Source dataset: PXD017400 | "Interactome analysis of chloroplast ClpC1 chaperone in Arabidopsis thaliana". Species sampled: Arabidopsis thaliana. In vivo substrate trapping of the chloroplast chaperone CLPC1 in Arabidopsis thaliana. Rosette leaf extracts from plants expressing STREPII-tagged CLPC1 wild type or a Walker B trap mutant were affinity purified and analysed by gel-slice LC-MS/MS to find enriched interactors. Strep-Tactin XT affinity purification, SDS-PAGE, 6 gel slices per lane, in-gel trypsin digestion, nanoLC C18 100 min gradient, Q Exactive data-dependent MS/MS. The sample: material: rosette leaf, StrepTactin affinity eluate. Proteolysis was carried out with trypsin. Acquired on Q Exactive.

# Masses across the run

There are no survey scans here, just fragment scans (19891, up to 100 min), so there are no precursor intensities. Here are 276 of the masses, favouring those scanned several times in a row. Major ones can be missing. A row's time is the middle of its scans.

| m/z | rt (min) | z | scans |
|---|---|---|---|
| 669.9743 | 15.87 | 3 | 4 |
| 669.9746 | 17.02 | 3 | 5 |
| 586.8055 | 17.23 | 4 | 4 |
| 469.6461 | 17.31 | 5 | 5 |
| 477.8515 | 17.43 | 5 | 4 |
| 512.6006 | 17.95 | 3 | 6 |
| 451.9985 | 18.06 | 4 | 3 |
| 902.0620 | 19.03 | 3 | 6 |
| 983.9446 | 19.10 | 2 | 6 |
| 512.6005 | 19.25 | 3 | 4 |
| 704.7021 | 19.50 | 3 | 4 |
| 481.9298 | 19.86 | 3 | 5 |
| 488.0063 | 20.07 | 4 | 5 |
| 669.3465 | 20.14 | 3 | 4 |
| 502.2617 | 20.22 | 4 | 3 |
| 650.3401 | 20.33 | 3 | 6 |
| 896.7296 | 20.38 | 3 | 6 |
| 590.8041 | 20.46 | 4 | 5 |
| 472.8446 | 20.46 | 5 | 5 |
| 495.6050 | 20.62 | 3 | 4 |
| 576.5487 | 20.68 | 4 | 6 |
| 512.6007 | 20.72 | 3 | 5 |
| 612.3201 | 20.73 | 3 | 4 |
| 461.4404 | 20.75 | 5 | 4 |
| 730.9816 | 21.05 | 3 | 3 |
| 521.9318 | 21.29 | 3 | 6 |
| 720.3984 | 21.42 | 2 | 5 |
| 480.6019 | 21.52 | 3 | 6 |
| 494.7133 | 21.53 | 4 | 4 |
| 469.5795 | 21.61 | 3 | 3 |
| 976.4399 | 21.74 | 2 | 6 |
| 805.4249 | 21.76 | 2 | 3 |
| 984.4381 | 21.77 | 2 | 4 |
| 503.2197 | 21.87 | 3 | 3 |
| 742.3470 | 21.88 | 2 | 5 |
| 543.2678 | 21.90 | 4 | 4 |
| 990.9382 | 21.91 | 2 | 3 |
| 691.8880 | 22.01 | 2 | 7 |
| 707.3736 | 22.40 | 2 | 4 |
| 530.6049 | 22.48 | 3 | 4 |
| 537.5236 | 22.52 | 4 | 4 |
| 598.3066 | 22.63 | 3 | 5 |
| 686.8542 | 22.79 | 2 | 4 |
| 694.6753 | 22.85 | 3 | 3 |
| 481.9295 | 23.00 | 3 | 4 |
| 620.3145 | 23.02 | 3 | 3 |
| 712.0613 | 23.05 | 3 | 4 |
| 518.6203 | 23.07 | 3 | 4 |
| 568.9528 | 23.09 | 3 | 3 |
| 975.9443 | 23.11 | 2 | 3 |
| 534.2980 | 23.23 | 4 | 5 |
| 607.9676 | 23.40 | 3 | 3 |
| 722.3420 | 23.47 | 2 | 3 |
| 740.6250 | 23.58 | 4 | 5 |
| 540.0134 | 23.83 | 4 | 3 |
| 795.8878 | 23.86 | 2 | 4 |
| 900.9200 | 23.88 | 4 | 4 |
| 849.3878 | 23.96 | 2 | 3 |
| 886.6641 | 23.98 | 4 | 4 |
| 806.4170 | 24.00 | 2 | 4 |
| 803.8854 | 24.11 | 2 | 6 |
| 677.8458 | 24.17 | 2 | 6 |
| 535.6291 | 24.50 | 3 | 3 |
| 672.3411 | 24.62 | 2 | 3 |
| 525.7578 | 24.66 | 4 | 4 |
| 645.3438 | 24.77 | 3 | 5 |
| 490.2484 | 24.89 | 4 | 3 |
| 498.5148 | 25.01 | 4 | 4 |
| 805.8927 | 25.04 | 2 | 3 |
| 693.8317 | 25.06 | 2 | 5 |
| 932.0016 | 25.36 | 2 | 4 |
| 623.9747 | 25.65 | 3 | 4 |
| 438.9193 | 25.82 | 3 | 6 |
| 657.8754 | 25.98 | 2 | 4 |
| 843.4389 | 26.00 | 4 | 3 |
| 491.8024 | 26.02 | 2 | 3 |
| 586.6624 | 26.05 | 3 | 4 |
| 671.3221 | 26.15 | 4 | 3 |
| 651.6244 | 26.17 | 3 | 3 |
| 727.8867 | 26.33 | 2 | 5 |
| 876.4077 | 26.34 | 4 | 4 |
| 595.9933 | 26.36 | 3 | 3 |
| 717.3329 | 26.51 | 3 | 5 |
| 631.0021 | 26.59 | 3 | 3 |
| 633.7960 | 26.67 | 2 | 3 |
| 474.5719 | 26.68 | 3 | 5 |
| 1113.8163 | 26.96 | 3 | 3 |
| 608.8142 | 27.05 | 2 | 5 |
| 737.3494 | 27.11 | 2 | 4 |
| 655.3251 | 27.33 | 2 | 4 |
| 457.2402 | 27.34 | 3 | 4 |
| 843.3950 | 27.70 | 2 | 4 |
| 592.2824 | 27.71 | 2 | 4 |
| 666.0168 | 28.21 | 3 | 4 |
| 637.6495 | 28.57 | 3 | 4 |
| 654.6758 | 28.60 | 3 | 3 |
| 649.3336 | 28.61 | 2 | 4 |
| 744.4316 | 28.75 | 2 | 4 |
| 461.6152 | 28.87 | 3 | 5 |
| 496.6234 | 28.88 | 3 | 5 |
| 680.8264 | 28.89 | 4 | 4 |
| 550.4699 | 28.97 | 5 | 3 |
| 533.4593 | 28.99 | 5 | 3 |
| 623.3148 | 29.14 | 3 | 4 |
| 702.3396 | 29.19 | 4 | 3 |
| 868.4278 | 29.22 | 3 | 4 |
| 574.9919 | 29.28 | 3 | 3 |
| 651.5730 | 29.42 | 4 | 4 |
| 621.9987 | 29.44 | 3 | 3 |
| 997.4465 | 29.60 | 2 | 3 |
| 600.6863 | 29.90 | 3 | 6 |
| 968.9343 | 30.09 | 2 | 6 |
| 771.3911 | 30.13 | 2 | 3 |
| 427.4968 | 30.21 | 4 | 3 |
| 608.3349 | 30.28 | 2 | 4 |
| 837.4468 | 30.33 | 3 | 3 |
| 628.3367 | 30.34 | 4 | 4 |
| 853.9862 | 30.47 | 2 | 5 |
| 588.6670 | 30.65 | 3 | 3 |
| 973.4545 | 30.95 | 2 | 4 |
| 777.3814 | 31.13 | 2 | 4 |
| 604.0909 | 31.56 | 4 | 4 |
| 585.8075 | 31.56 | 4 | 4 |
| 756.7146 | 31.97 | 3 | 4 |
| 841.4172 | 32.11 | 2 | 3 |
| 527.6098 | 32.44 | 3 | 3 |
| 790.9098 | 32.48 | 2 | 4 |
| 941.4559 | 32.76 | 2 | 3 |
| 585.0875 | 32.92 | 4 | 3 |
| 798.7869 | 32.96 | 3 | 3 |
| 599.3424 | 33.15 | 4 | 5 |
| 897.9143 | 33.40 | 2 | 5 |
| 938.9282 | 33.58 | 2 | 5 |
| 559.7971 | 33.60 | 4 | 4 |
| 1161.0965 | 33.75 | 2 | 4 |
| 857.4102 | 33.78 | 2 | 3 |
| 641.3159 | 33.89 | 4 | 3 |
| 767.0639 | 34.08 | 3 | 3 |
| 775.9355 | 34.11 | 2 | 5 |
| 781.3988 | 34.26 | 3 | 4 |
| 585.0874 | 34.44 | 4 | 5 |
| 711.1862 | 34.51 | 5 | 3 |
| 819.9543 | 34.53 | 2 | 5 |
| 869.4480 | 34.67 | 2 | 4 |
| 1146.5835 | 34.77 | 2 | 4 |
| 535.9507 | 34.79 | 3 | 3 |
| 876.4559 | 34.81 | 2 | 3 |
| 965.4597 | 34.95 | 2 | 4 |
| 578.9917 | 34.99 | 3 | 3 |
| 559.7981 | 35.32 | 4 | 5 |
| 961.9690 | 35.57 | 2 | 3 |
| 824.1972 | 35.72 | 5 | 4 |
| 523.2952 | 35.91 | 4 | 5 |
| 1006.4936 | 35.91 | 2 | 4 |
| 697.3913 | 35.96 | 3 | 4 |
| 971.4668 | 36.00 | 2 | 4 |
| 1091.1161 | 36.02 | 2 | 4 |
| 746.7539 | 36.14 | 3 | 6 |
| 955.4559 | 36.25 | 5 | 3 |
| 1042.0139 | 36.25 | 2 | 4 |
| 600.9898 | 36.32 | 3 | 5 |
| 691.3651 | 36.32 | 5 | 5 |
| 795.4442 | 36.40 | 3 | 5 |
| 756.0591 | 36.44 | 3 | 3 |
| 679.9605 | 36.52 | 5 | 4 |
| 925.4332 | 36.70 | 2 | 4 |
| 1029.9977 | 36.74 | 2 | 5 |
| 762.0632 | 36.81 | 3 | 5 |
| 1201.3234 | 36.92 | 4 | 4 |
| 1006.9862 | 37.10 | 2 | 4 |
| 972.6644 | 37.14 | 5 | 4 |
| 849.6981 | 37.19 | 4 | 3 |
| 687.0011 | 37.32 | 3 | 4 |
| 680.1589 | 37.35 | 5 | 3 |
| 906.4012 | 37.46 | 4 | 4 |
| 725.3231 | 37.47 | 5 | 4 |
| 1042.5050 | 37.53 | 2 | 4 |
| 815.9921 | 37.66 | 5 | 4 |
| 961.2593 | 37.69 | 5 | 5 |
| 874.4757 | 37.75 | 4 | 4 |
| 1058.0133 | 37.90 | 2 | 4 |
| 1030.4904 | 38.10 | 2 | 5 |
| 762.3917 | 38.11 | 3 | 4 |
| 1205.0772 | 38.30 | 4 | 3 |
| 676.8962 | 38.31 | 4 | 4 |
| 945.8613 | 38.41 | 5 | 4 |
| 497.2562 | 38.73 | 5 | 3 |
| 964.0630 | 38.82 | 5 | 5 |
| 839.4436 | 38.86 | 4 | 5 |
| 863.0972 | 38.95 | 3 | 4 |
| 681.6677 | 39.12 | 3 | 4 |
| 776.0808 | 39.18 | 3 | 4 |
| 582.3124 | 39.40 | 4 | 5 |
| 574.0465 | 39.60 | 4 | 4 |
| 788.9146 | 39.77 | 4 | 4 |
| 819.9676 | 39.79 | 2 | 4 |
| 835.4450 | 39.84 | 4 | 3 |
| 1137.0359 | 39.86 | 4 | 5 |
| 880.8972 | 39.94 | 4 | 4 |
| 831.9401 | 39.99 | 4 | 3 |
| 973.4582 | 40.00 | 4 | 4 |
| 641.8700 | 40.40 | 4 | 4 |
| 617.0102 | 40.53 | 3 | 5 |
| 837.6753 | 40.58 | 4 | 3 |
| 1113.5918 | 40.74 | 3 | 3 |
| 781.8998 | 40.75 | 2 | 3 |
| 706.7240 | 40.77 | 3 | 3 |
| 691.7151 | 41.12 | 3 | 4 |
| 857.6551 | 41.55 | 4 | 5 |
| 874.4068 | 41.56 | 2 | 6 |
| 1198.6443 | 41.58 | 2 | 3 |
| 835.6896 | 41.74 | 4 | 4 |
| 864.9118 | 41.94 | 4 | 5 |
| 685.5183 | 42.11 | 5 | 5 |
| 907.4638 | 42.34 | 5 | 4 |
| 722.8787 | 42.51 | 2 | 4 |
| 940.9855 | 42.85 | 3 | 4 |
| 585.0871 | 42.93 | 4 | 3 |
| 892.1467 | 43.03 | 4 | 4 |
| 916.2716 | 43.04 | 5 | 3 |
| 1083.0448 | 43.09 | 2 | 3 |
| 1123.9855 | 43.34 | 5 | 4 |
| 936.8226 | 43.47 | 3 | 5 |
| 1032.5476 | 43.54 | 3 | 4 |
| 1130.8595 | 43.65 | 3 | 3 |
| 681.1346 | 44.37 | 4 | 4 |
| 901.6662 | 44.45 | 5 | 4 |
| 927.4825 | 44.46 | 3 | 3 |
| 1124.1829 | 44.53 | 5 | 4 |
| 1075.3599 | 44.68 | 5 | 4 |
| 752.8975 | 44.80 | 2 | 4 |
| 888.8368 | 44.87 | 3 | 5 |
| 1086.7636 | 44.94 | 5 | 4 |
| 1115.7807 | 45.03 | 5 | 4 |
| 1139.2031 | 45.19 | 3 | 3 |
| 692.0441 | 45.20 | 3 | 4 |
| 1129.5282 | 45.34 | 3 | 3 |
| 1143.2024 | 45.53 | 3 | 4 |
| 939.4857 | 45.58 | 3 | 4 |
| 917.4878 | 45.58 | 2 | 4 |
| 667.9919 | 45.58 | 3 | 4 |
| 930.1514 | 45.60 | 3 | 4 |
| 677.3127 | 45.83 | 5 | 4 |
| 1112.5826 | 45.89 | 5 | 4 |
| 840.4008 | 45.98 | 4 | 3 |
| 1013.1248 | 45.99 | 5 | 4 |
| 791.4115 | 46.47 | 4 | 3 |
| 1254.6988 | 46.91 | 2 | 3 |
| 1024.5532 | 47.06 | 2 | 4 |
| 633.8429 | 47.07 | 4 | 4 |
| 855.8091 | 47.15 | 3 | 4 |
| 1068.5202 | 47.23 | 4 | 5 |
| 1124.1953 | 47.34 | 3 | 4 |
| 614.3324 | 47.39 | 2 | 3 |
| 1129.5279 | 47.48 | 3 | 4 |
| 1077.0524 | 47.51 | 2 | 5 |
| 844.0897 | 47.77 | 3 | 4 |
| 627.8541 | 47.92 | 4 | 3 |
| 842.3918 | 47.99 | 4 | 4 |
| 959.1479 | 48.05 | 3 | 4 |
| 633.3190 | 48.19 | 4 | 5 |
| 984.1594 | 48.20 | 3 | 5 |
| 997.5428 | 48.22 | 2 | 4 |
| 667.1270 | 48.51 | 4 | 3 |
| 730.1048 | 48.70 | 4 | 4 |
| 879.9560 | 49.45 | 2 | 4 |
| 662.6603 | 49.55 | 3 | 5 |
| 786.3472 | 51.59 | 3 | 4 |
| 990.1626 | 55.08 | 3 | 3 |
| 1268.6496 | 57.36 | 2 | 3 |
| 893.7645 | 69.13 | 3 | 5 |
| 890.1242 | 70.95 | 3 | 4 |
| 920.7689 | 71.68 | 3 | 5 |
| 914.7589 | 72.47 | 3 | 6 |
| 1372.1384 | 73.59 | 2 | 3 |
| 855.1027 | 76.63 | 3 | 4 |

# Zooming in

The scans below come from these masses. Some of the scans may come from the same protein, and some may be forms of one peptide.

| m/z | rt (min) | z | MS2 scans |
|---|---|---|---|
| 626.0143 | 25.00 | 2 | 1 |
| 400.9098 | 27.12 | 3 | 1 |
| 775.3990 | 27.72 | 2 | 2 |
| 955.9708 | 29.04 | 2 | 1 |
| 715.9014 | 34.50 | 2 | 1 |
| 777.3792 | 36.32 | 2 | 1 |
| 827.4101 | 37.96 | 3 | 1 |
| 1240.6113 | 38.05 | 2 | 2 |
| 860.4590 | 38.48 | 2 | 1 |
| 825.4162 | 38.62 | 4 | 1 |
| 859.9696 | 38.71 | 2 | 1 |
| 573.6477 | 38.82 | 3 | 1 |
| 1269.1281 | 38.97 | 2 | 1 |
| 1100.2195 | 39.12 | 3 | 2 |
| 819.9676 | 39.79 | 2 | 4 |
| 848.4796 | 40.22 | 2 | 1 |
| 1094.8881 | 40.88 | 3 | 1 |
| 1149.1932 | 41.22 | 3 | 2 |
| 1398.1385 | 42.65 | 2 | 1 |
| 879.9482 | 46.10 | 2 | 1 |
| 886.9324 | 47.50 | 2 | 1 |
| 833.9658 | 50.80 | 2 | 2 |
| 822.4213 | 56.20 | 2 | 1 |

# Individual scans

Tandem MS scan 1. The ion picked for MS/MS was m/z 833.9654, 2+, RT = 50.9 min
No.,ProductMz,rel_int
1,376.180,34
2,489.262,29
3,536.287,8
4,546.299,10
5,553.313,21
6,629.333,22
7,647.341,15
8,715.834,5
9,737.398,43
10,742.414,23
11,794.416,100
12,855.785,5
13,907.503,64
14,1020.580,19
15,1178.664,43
Identified fragments: 376.180 b3 | 489.262 b4 | 536.287 y5-NH3 | 546.299 b5 | 553.313 y5 | 629.333 b6-H2O | 647.341 b6 | 737.398 y7 | 742.414 b7-H2O | 794.416 y8 | 907.503 y9 | 1020.580 y10 | 1178.664 y12
Putative peptide: [Formyl]-ISFLGTLIGPSPPSPR (prob. 80%); or IS[Formyl]FLGTLIGPSPPSPR (prob. 10%)
The peaks do not settle the modification site.

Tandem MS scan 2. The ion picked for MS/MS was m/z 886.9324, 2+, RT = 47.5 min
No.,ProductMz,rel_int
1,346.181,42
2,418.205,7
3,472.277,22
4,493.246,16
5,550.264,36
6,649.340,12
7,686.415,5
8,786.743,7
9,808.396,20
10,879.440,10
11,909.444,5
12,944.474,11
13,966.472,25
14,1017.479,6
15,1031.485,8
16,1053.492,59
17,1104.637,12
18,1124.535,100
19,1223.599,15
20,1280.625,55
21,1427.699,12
Identified fragments: 346.181 b3 | 418.205 y4 | 493.246 b4 | 550.264 b5 | 649.340 b6 | 808.396 y7 | 879.440 y8 | 966.472 y9 | 1053.492 y10 | 1124.535 y11 | 1223.599 y12 | 1280.625 y13 | 1427.699 y14
Putative peptide: [Formyl]-GFIFGVASSAYQVEGGR (prob. 90%)

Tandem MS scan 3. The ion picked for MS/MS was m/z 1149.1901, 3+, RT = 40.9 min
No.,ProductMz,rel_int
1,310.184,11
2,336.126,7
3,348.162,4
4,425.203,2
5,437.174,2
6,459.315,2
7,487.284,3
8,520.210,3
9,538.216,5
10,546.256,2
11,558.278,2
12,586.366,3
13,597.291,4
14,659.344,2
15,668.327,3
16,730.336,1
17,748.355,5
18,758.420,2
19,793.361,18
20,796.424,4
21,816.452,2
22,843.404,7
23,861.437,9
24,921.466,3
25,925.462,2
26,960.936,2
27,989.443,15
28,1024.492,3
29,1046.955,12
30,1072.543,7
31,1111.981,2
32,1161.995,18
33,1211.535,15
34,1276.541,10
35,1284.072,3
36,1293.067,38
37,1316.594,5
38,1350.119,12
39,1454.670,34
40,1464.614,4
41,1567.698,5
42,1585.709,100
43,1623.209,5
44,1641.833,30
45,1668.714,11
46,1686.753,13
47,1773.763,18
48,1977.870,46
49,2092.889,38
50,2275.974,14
Identified fragments: 348.162 b3-H2O | 425.203 y3 | 520.210 b5-H2O | 538.216 b5 | 586.366 internal PLIYV | 597.291 y5 | 668.327 y6 | 730.336 b7-H2O | 748.355 b7 | 793.361 y14++ | 796.424 y7 | 861.437 b8 | 925.462 y8 | 960.936 y17++ | 989.443 y18++ | 1024.492 b9 | 1046.955 y19++ | 1072.543 y9 | 1161.995 y21++ | 1211.535 y22++ | 1284.072 y23-H2O++ | 1293.067 y23++ | 1316.594 y11 | 1454.670 y26++ | 1567.698 y14-H2O | 1585.709 y14 | 1668.714 y15-H2O | 1686.753 y15 | 1773.763 y16 | 1977.870 y18 | 2092.889 y19
Putative peptide: TTYGDPLIYVTEN[Deamidated]GFSTPGDEDFEKATADYK (prob. 99%)

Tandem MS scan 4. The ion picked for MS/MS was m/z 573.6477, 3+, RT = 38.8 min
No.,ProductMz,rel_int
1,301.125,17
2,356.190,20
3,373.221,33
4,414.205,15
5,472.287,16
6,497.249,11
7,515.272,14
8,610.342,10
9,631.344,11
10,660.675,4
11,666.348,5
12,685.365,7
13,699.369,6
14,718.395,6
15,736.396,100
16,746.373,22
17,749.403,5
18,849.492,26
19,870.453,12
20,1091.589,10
Identified fragments: 301.125 b2 | 356.190 y3-NH3 | 373.221 y3 | 472.287 y4 | 497.249 b4-H2O | 610.342 b5-H2O | 718.395 y6-H2O | 736.396 y6 | 849.492 y7 | 870.453 b7 | 1091.589 y9
Putative peptide: NWITINQLYTVPTR (prob. 90%)

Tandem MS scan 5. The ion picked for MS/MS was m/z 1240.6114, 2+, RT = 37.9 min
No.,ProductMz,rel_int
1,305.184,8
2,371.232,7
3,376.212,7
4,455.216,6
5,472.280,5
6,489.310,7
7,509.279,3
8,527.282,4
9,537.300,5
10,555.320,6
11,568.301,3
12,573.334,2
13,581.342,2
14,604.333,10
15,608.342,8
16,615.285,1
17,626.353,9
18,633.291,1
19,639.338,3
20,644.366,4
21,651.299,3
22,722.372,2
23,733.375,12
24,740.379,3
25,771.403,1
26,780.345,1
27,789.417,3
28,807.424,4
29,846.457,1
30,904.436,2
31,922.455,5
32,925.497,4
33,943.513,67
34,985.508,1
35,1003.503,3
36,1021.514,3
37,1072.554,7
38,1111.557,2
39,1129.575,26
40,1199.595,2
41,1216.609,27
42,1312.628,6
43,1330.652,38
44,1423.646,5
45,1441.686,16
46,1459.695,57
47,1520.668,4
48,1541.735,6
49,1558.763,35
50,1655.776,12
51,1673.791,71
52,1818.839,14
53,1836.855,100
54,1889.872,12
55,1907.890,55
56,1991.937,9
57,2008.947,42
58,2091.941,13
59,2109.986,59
Identified fragments: 305.184 y3 | 371.232 b4 | 455.216 internal PIED | 472.280 b5 | 489.310 y5 | 555.320 b6-H2O | 568.301 internal PIEDL | 604.333 y6 | 626.353 b7-H2O | 639.338 internal PIEDLA | 644.366 b7 | 733.375 y7 | 789.417 b8-H2O | 807.424 b8 | 846.457 y8 | 904.436 b9-H2O | 922.455 b9 | 925.497 y9-H2O | 943.513 y9 | 1003.503 b10-H2O | 1021.514 b10 | 1072.554 y10 | 1111.557 y11-H2O | 1129.575 y11 | 1199.595 y12-NH3 | 1216.609 y12 | 1312.628 y13-H2O | 1330.652 y13 | 1441.686 y14-H2O | 1459.695 y14 | 1520.668 b15-NH3 | 1541.735 y15-NH3 | 1558.763 y15 | 1655.776 y16-H2O | 1673.791 y16 | 1818.839 y17-H2O | 1836.855 y17 | 1889.872 y18-H2O | 1907.890 y18 | 2008.947 y19 | 2109.986 y20
Putative peptide: SALVTTAYDVENSGEPIEDLATGK (prob. 99%)

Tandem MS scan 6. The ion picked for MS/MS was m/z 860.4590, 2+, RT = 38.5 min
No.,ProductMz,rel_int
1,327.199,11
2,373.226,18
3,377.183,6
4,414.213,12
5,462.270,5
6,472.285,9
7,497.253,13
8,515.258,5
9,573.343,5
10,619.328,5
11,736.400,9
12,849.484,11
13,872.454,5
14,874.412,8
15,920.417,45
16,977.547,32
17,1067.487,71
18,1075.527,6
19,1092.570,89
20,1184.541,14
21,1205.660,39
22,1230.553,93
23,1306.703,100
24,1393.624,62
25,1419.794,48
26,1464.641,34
Compared with scan 4, the neutral mass is about 0.98 Da heavier. Recurring here: that scan's y3, y4, y6 and y7. Moved by the same mass: that scan's y9 to 1092.570.
Identified fragments: 373.226 y3 | 414.213 b3 | 472.285 y4 | 497.253 b4-H2O | 515.258 b4 | 573.343 y5 | 736.400 y6 | 849.484 y7 | 977.547 y8 | 1075.527 y9-NH3 | 1092.570 y9 | 1205.660 y10 | 1306.703 y11 | 1419.794 y12
Putative peptide: NWITIN[Deamidated]QLYTVPTR (prob. 99%)

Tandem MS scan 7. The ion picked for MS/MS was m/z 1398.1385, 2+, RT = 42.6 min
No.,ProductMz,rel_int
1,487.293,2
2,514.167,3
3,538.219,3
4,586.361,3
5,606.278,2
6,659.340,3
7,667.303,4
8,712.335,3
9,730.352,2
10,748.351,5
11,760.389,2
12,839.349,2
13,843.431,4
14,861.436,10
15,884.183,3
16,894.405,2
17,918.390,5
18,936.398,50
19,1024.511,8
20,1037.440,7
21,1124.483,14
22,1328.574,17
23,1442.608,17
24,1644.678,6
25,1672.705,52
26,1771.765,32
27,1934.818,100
Against scan 3, this peptide measures about 650.29 Da lighter. The peaks in common include that scan's b5, b7, b8 and b9. Shifted by that mass: scan 3's y19 to 1442.608 (y13 here).
Identified fragments: 487.293 internal PLIY | 538.219 b5 | 586.361 internal PLIYV | 667.303 y5 | 730.352 b7-H2O | 748.351 b7 | 839.349 y7 | 843.431 b8-H2O | 861.436 b8 | 918.390 y8-H2O | 936.398 y8 | 1024.511 b9 | 1037.440 y9 | 1124.483 y10 | 1328.574 y12 | 1442.608 y13 | 1672.705 y15 | 1771.765 y16 | 1934.818 y17
Putative peptide: TTYGDPLIYVTENGFSTPGDEDFEK (prob. 99%)

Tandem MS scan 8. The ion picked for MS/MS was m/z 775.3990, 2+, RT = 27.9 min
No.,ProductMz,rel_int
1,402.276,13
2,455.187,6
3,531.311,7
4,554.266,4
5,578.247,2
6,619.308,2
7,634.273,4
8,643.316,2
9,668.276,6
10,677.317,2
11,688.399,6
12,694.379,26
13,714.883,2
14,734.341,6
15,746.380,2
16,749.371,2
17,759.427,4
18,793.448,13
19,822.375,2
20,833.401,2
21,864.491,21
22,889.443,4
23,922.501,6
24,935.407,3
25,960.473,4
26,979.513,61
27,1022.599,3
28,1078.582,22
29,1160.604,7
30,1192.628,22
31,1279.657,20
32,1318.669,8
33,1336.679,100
Identified fragments: 402.276 y4 | 455.187 b5-NH3 | 531.311 y5 | 694.379 y6 | 793.448 y7 | 864.491 y8 | 979.513 y9 | 1078.582 y10 | 1192.628 y11 | 1279.657 y12 | 1318.669 y13-H2O | 1336.679 y13
Putative peptide: NVGSNVDAVYEVGVK (prob. 99%)

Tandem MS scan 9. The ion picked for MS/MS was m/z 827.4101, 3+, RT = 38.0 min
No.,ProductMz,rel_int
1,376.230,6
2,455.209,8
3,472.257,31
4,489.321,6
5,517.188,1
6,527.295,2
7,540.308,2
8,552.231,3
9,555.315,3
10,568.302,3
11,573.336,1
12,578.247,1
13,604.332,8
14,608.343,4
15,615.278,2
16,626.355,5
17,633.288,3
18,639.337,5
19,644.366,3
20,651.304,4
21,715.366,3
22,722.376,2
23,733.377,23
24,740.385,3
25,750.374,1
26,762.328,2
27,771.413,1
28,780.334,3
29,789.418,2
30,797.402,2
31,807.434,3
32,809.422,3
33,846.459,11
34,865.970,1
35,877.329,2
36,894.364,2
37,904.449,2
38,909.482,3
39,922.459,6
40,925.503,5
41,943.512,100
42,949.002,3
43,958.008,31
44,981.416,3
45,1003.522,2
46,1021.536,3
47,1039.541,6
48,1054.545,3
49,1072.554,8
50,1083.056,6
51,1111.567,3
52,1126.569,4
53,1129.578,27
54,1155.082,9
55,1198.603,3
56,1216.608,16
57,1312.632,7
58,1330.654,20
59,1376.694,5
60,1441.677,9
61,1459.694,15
Same neutral mass as scan 5, in a different charge state and at about the same time. Shared peaks include that scan's y7, y8, y9, y10, y11, y12, y13 and y14.
Identified fragments: 472.257 y9++ | 555.315 b6-H2O | 568.302 internal PIEDL | 604.332 y6 | 626.355 b7-H2O | 639.337 internal PIEDLA | 644.366 b7 | 715.366 y7-H2O | 733.377 y7 | 789.418 b8-H2O | 807.434 b8 | 846.459 y8 | 904.449 b9-H2O | 922.459 b9 | 925.503 y9-H2O | 943.512 y9 | 1003.522 b10-H2O | 1021.536 b10 | 1054.545 y10-H2O | 1072.554 y10 | 1111.567 y11-H2O | 1129.578 y11 | 1198.603 y12-H2O | 1216.608 y12 | 1312.632 y13-H2O | 1330.654 y13 | 1441.677 y14-H2O | 1459.694 y14
Putative peptide: SALVTTAYDVENSGEPIEDLATGK (prob. 99%)

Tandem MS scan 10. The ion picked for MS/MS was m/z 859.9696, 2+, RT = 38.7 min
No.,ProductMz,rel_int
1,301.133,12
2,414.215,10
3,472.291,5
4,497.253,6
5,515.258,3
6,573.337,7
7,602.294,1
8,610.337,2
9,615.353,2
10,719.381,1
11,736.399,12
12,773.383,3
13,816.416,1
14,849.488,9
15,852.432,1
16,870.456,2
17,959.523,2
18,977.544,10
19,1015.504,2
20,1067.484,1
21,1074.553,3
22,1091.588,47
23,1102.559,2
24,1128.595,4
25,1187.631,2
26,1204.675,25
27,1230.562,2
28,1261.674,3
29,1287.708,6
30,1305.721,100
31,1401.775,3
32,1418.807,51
Same neutral mass as scan 4, in a different charge state and at about the same time. Recurring here: that scan's b2, b7, y4, y6, y7 and y9.
Identified fragments: 301.133 b2 | 414.215 b3 | 472.291 y4 | 497.253 b4-H2O | 515.258 b4 | 573.337 y5 | 610.337 b5-H2O | 719.381 y6-NH3 | 736.399 y6 | 849.488 y7 | 852.432 b7-H2O | 870.456 b7 | 977.544 y8 | 1074.553 y9-NH3 | 1091.588 y9 | 1128.595 b9-H2O | 1204.675 y10 | 1287.708 y11-H2O | 1305.721 y11 | 1401.775 y12-NH3 | 1418.807 y12
Putative peptide: NWITINQLYTVPTR (prob. 99%)

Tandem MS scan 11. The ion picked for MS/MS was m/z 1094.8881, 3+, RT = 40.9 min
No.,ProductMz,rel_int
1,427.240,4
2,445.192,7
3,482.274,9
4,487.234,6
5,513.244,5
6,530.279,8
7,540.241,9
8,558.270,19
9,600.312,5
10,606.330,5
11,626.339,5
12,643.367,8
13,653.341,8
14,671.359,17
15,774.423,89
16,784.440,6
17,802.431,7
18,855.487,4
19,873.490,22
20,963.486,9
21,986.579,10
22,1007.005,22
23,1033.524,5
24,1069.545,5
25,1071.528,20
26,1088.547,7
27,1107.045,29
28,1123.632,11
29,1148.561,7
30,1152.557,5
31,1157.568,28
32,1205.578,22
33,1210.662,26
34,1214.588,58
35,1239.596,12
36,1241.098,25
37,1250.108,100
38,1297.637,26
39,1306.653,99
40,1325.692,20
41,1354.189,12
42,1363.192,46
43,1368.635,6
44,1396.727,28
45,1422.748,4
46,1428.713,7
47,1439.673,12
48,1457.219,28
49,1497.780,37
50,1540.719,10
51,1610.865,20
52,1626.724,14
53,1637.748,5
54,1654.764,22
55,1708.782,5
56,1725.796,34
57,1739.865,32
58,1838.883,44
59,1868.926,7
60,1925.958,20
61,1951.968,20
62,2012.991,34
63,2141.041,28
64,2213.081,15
Identified fragments: 530.279 a7 | 558.270 b7 | 606.330 y6 | 653.341 b8-H2O | 671.359 b8 | 774.423 y8 | 784.440 b9 | 855.487 b10 | 873.490 y9 | 963.486 y19++ | 986.579 y10 | 1007.005 y20++ | 1071.528 y21++ | 1107.045 y22++ | 1123.632 y11 | 1148.561 y23-H2O++ | 1157.568 y23++ | 1205.578 b25++ | 1210.662 y12 | 1214.588 y24++ | 1241.098 y25-H2O++ | 1250.108 y25++ | 1297.637 y26-H2O++ | 1306.653 y26++ | 1325.692 y13 | 1354.189 y27-H2O++ | 1363.192 y27++ | 1396.727 y14 | 1428.713 y28++ | 1457.219 y29++ | 1497.780 y15 | 1610.865 y16 | 1654.764 b18-H2O | 1925.958 y19 | 2012.991 y20 | 2213.081 y22
Putative peptide: LAGGAGMILANTAESGEELTADSHLVPATMVGAK (prob. 99%)

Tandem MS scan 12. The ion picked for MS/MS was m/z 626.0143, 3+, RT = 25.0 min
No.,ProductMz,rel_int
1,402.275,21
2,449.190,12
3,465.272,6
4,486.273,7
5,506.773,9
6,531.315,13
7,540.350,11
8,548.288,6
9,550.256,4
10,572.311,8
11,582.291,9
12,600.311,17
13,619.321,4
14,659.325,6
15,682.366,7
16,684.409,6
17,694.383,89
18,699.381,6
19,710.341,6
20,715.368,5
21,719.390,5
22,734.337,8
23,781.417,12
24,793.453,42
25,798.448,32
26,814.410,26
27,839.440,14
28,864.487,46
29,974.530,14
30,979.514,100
Relative to scan 8, this peptide measures about 326.24 Da heavier. Recurring here: that scan's y4, y5, y6, y7, y8 and y9.
Identified fragments: 402.275 y4 | 506.773 b10++ | 531.315 y5 | 540.350 b5 | 684.409 b7 | 694.383 y6 | 781.417 b8-NH3 | 793.453 y7 | 798.448 b8 | 839.440 y16++ | 864.487 y8 | 979.514 y9
Putative peptide: VVKNVGSNVDAVYEVGVK (prob. 99%)

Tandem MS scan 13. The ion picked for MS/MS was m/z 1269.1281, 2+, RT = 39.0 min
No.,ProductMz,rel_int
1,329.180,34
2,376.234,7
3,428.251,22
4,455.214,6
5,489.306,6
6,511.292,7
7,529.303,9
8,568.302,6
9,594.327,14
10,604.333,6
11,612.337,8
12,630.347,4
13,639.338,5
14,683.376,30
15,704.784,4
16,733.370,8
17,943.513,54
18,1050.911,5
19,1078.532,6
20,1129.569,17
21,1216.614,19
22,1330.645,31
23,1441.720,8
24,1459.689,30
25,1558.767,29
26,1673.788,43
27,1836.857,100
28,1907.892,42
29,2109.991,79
Identified fragments: 329.180 b3 | 428.251 b4 | 455.214 internal PIED | 489.306 y5 | 511.292 b5-H2O | 529.303 b5 | 568.302 internal PIEDL | 604.333 y6 | 612.337 b6-H2O | 630.347 b6 | 639.338 internal PIEDLA | 683.376 b7-H2O | 733.370 y7 | 943.513 y9 | 1078.532 b10 | 1129.569 y11 | 1216.614 y12 | 1330.645 y13 | 1459.689 y14 | 1558.767 y15 | 1673.788 y16 | 1836.857 y17 | 1907.892 y18 | 2109.991 y20
Putative peptide: [Carbamidomethyl]-SALVTTAYDVENSGEPIEDLATGK (prob. 35%)

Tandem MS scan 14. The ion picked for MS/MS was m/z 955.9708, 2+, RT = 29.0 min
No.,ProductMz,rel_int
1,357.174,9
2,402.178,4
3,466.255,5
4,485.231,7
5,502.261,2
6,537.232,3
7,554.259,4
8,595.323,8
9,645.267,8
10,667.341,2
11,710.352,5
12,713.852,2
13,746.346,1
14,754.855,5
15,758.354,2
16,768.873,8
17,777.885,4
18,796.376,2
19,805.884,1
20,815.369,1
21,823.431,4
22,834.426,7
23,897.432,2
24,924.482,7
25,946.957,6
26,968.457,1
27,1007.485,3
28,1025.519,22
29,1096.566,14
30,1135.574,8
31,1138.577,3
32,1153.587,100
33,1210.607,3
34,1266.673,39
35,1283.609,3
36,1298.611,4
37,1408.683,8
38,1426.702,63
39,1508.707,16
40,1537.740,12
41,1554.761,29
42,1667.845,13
Identified fragments: 357.174 b3 | 758.354 b7 | 768.873 y13-H2O++ | 777.885 y13++ | 946.957 p-H2O++ | 1007.485 y8-H2O | 1025.519 y8 | 1135.574 y9-H2O | 1153.587 y9 | 1210.607 y10 | 1537.740 y13-NH3 | 1554.761 y13
Putative peptide: NIESKEGQGEEYIKMR (prob. 85%); or NEISKEGQGEEYIKMR (prob. 5%)
These differ by one swap of neighbours.

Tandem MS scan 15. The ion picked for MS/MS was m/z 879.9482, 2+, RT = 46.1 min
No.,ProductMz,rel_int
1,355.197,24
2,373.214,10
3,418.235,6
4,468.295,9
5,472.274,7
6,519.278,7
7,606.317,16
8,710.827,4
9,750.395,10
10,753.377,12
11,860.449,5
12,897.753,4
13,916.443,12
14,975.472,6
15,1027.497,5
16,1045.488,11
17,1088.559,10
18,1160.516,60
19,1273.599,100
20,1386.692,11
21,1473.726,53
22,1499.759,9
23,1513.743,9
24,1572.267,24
Identified fragments: 355.197 b4-H2O | 373.214 b4 | 418.235 y4 | 519.278 y5 | 606.317 y6 | 753.377 y7 | 916.443 y8 | 1027.497 y9-H2O | 1045.488 y9 | 1160.516 y10 | 1273.599 y11 | 1386.692 y12 | 1473.726 y13 | 1513.743 b14
Putative peptide: SVVSIIDEYFSTGDVK (prob. 99%)

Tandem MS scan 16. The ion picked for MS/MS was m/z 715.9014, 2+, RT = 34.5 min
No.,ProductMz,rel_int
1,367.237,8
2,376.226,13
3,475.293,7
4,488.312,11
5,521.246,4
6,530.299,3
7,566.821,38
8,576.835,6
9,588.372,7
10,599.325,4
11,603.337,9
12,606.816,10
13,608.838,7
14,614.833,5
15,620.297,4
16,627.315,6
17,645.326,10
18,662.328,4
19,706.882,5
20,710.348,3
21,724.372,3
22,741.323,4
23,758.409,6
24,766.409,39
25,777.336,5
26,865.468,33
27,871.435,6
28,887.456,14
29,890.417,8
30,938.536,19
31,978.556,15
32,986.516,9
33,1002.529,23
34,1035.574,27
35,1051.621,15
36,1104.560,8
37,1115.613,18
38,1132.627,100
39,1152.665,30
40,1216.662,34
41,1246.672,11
Identified fragments: 367.237 internal PGLV | 376.226 internal LVY | 488.312 y4 | 530.299 internal PGLVY | 566.821 y10++ | 603.337 y5 | 614.833 y11-H2O++ | 645.326 internal PGLVYD | 766.409 y6 | 865.468 y7 | 978.556 y8 | 1035.574 y9 | 1115.613 y10-NH3 | 1132.627 y10 | 1246.672 y11
Putative peptide: ALNPGLVYDIEVK (prob. 99%)

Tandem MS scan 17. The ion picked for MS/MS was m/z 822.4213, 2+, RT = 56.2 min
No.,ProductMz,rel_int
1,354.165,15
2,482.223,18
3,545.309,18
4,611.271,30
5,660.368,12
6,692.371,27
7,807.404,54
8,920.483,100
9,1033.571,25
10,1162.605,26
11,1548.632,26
Identified fragments: 354.165 b3 | 482.223 b4 | 545.309 y5 | 611.271 b5 | 692.371 y6 | 807.404 y7 | 920.483 y8 | 1033.571 y9 | 1162.605 y10
Putative peptide: [Gln->pyro-Glu]-QLEQEILDFAEGLR (prob. 99%)

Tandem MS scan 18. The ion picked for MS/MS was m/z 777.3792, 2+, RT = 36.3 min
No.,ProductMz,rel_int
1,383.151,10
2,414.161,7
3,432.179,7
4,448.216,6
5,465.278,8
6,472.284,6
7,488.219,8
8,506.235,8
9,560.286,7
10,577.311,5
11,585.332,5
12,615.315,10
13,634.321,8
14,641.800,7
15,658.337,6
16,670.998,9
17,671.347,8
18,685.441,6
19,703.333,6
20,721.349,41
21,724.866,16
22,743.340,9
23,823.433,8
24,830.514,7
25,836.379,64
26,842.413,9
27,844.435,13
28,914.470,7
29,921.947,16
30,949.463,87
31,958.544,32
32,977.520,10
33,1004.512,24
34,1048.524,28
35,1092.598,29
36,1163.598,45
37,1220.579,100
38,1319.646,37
Identified fragments: 448.216 y4 | 488.219 b5-H2O | 634.321 y6 | 703.333 y7-H2O | 721.349 y7 | 836.379 y8 | 949.463 y9 | 1048.524 y10 | 1220.579 y12 | 1319.646 y13
Putative peptide: SFVGDVIDSSVGDTR (prob. 99%)

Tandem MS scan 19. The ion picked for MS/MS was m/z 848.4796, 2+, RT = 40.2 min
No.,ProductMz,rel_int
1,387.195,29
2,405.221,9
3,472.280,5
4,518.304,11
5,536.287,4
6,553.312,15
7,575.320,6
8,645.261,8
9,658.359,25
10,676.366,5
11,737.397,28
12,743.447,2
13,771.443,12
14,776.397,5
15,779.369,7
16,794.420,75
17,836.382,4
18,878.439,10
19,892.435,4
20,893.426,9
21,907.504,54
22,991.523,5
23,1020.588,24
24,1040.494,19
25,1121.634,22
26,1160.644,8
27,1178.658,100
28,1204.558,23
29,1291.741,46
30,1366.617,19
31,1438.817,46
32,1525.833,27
Identified fragments: 518.304 b4 | 536.287 y5-NH3 | 553.312 y5 | 575.320 b5 | 658.359 b6-H2O | 676.366 b6 | 737.397 y7 | 771.443 b7-H2O | 794.420 y8 | 907.504 y9 | 1020.588 y10 | 1121.634 y11 | 1160.644 y12-H2O | 1178.658 y12 | 1291.741 y13 | 1438.817 y14 | 1525.833 y15
Putative peptide: [Carbamidomethyl]-ISFLGTLIGPSPPSPR (prob. 90%)

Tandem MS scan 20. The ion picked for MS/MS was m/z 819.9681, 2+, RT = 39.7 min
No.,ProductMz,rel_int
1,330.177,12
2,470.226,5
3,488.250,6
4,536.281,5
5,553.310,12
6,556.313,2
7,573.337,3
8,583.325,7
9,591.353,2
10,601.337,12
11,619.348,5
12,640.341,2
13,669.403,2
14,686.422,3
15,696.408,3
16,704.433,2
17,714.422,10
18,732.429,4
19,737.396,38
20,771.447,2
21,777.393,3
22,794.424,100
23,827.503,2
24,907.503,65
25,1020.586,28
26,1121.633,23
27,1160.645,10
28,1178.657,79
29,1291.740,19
Against scan 19, the neutral mass is about 57.02 Da lighter. The peaks in common include scan 19's y5, y7, y8, y9, y10, y11, y12 and y13. Shifted by that mass: scan 19's b6 to 619.348.
Identified fragments: 536.281 y5-NH3 | 553.310 y5 | 591.353 a6 | 601.337 b6-H2O | 619.348 b6 | 640.341 y6 | 704.433 a7 | 714.422 b7-H2O | 732.429 b7 | 737.396 y7 | 777.393 y8-NH3 | 794.424 y8 | 827.503 b8-H2O | 907.503 y9 | 1020.586 y10 | 1121.633 y11 | 1160.645 y12-H2O | 1178.657 y12 | 1291.740 y13
Putative peptide: ISFLGTLIGPSPPSPR (prob. 99%)

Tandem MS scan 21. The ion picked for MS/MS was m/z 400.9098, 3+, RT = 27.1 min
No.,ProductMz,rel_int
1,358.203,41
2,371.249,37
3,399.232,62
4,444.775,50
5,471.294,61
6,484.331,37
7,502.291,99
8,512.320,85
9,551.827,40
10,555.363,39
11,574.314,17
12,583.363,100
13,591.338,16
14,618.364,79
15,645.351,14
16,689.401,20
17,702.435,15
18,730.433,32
Identified fragments: 358.203 y3 | 399.232 b3 | 471.294 y4 | 512.320 b4 | 555.363 a5 | 583.363 b5 | 618.364 y5 | 689.401 y6 | 702.435 a6 | 730.433 b6
Putative peptide: IRELAFLNPK (prob. 99%)

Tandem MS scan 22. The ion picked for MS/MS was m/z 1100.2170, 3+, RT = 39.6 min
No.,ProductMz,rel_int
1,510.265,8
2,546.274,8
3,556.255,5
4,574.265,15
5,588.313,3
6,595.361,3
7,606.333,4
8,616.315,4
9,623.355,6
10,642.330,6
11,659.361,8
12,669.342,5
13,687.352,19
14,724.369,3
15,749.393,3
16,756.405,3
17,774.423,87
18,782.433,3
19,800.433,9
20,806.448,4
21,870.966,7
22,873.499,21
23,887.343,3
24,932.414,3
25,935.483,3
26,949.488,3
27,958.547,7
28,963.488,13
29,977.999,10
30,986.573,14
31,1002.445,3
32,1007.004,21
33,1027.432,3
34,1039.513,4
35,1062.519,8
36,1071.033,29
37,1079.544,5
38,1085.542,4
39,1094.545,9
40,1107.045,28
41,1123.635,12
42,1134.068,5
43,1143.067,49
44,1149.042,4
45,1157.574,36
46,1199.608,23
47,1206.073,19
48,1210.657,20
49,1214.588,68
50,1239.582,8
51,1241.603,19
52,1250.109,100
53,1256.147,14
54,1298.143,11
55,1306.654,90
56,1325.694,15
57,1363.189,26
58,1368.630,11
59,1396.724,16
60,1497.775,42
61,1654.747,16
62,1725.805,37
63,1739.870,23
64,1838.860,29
Compared with scan 11, this peptide measures about 15.99 Da heavier. Shared peaks include that scan's y19++, y20++, y22++, y23++, y24++, y25++, y26++ and y27++. Shifted by that mass: that scan's b7 to 574.265, b8 to 687.352, b9 to 800.433.
Identified fragments: 510.265 b7-CH4SO | 546.274 a7 | 556.255 b7-H2O | 574.265 b7 | 588.313 y6-H2O | 606.333 y6 | 623.355 b8-CH4SO | 659.361 y7-H2O | 669.342 b8-H2O | 687.352 b8 | 749.393 y15++ | 756.405 y8-H2O | 774.423 y8 | 782.433 b9-H2O | 800.433 b9 | 873.499 y9 | 963.488 y19++ | 986.573 y10 | 1007.004 y20++ | 1062.519 y21-H2O++ | 1094.545 p-NH3+++ | 1107.045 y22++ | 1123.635 y11 | 1149.042 y23-NH3++ | 1157.574 y23++ | 1206.073 y24-NH3++ | 1210.657 y12 | 1214.588 y24++ | 1241.603 y25-NH3++ | 1250.109 y25++ | 1298.143 y26-NH3++ | 1306.654 y26++ | 1325.694 y13 | 1363.189 y27++ | 1396.724 y14 | 1497.775 y15
Putative peptide: LAGGAGM[Oxidation]ILANTAESGEELTADSHLVPATMVGAK (prob. 99%)

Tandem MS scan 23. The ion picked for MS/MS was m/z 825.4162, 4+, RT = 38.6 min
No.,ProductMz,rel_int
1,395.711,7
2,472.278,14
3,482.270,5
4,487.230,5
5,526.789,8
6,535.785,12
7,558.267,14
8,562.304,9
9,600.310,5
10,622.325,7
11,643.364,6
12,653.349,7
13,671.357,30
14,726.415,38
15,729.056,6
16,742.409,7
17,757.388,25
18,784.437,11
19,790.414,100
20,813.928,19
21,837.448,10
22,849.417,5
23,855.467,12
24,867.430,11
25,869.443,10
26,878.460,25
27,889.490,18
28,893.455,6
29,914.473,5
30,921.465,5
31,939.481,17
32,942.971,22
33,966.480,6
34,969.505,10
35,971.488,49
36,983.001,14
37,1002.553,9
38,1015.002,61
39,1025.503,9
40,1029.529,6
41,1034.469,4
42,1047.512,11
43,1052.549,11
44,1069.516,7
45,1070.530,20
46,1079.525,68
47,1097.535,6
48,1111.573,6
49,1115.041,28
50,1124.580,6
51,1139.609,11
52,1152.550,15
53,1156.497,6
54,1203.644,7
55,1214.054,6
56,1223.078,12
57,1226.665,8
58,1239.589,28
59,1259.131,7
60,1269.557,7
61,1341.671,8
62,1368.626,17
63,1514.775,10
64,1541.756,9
Compared with scan 11, the neutral mass is about 15.99 Da heavier. The peaks in common include that scan's b7, b8, b9 and b10. Shifted by that mass: that scan's y6 to 622.325, y8 to 790.414, y9 to 889.490, y10 to 1002.553, y11 to 1139.609.
Identified fragments: 395.711 y8++ | 558.267 b7 | 622.325 y6 | 643.364 a8 | 653.349 b8-H2O | 671.357 b8 | 726.415 y8-CH4SO | 757.388 y15++ | 784.437 b9 | 790.414 y8 | 813.928 y16++ | 855.467 b10 | 869.443 y17-H2O++ | 878.460 y17++ | 889.490 y9 | 914.473 y27+++ | 939.481 y19-CH4SO++ | 942.971 y18++ | 969.505 b11 | 971.488 y19++ | 983.001 y20-CH4SO++ | 1002.553 y10 | 1015.002 y20++ | 1052.549 b12-H2O | 1070.530 y21-H2O++ | 1079.525 y21++ | 1115.041 y22++ | 1124.580 b13-NH3 | 1139.609 y11 | 1214.054 y24-NH3++ | 1226.665 y12 | 1341.671 y13
Putative peptide: LAGGAGMILANTAESGEELTADSHLVPATM[Oxidation]VGAK (prob. 99%)

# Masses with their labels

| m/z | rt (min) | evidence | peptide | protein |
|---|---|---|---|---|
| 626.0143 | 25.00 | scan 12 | VVKNVGSNVDAVYEVGVK | SBT1.4 |
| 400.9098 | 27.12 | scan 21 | IRELAFLNPK | GYRBM (or a close relative) |
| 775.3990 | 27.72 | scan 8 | NVGSNVDAVYEVGVK | SBT1.4 |
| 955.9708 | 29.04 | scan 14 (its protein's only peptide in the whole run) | NIESKEGQGEEYIKMR | Uncharacterized protein (Q56X70) (rests on one peptide) |
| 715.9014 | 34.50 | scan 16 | ALNPGLVYDIEVK | SBT1.4 |
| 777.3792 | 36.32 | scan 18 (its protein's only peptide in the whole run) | SFVGDVIDSSVGDTR | At2g04740 (rests on one peptide) |
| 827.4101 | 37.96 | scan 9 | SALVTTAYDVENSGEPIEDLATGK | SBT1.4 |
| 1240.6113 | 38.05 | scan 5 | SALVTTAYDVENSGEPIEDLATGK | SBT1.4 |
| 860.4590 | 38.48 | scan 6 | NWITIN[Deamidated]QLYTVPTR | TGG1 |
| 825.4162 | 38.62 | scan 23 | LAGGAGMILANTAESGEELTADSHLVPATM[Oxidation]VGAK | SBT1.4 |
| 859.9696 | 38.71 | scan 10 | NWITINQLYTVPTR | TGG1 |
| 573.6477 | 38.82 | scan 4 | NWITINQLYTVPTR | TGG1 |
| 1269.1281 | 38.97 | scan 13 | [Carbamidomethyl]-SALVTTAYDVENSGEPIEDLATGK (only a guess) | SBT1.4, if the peptide is right |
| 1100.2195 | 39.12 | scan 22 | LAGGAGM[Oxidation]ILANTAESGEELTADSHLVPATMVGAK | SBT1.4 |
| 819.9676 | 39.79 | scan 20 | ISFLGTLIGPSPPSPR | SBT1.4 |
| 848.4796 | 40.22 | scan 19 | [Carbamidomethyl]-ISFLGTLIGPSPPSPR | SBT1.4 |
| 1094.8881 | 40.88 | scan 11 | LAGGAGMILANTAESGEELTADSHLVPATMVGAK | SBT1.4 |
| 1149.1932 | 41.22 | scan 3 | TTYGDPLIYVTEN[Deamidated]GFSTPGDEDFEKATADYK | TGG1 |
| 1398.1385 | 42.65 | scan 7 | TTYGDPLIYVTENGFSTPGDEDFEK | TGG1 |
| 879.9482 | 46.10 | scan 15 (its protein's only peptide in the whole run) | SVVSIIDEYFSTGDVK | MRF1 (rests on one peptide) |
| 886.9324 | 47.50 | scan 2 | [Formyl]-GFIFGVASSAYQVEGGR | TGG1 |
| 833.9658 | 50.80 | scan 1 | [Formyl]-ISFLGTLIGPSPPSPR (site uncertain) | SBT1.4 |
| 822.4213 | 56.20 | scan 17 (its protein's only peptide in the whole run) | [Gln->pyro-Glu]-QLEQEILDFAEGLR | AAE15 (rests on one peptide) |

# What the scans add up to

- Scans 1, 5, 8, 9, 11, 12, 16, 19, 20, 22 and 23: 6 peptides of Subtilisin-like protease SBT1.4 (SBT1.4, Q9LVJ1). These scans cover residues 422-455, 474-489, 573-596, 613-625 and 686-703 of its 777 residues. Scan 13 may belong here too.
- Scans 2, 3, 4, 6, 7 and 10: 4 peptides of Myrosinase 1 (TGG1, P37702). These scans cover residues 46-62, 199-212 and 409-439 of its 541 residues.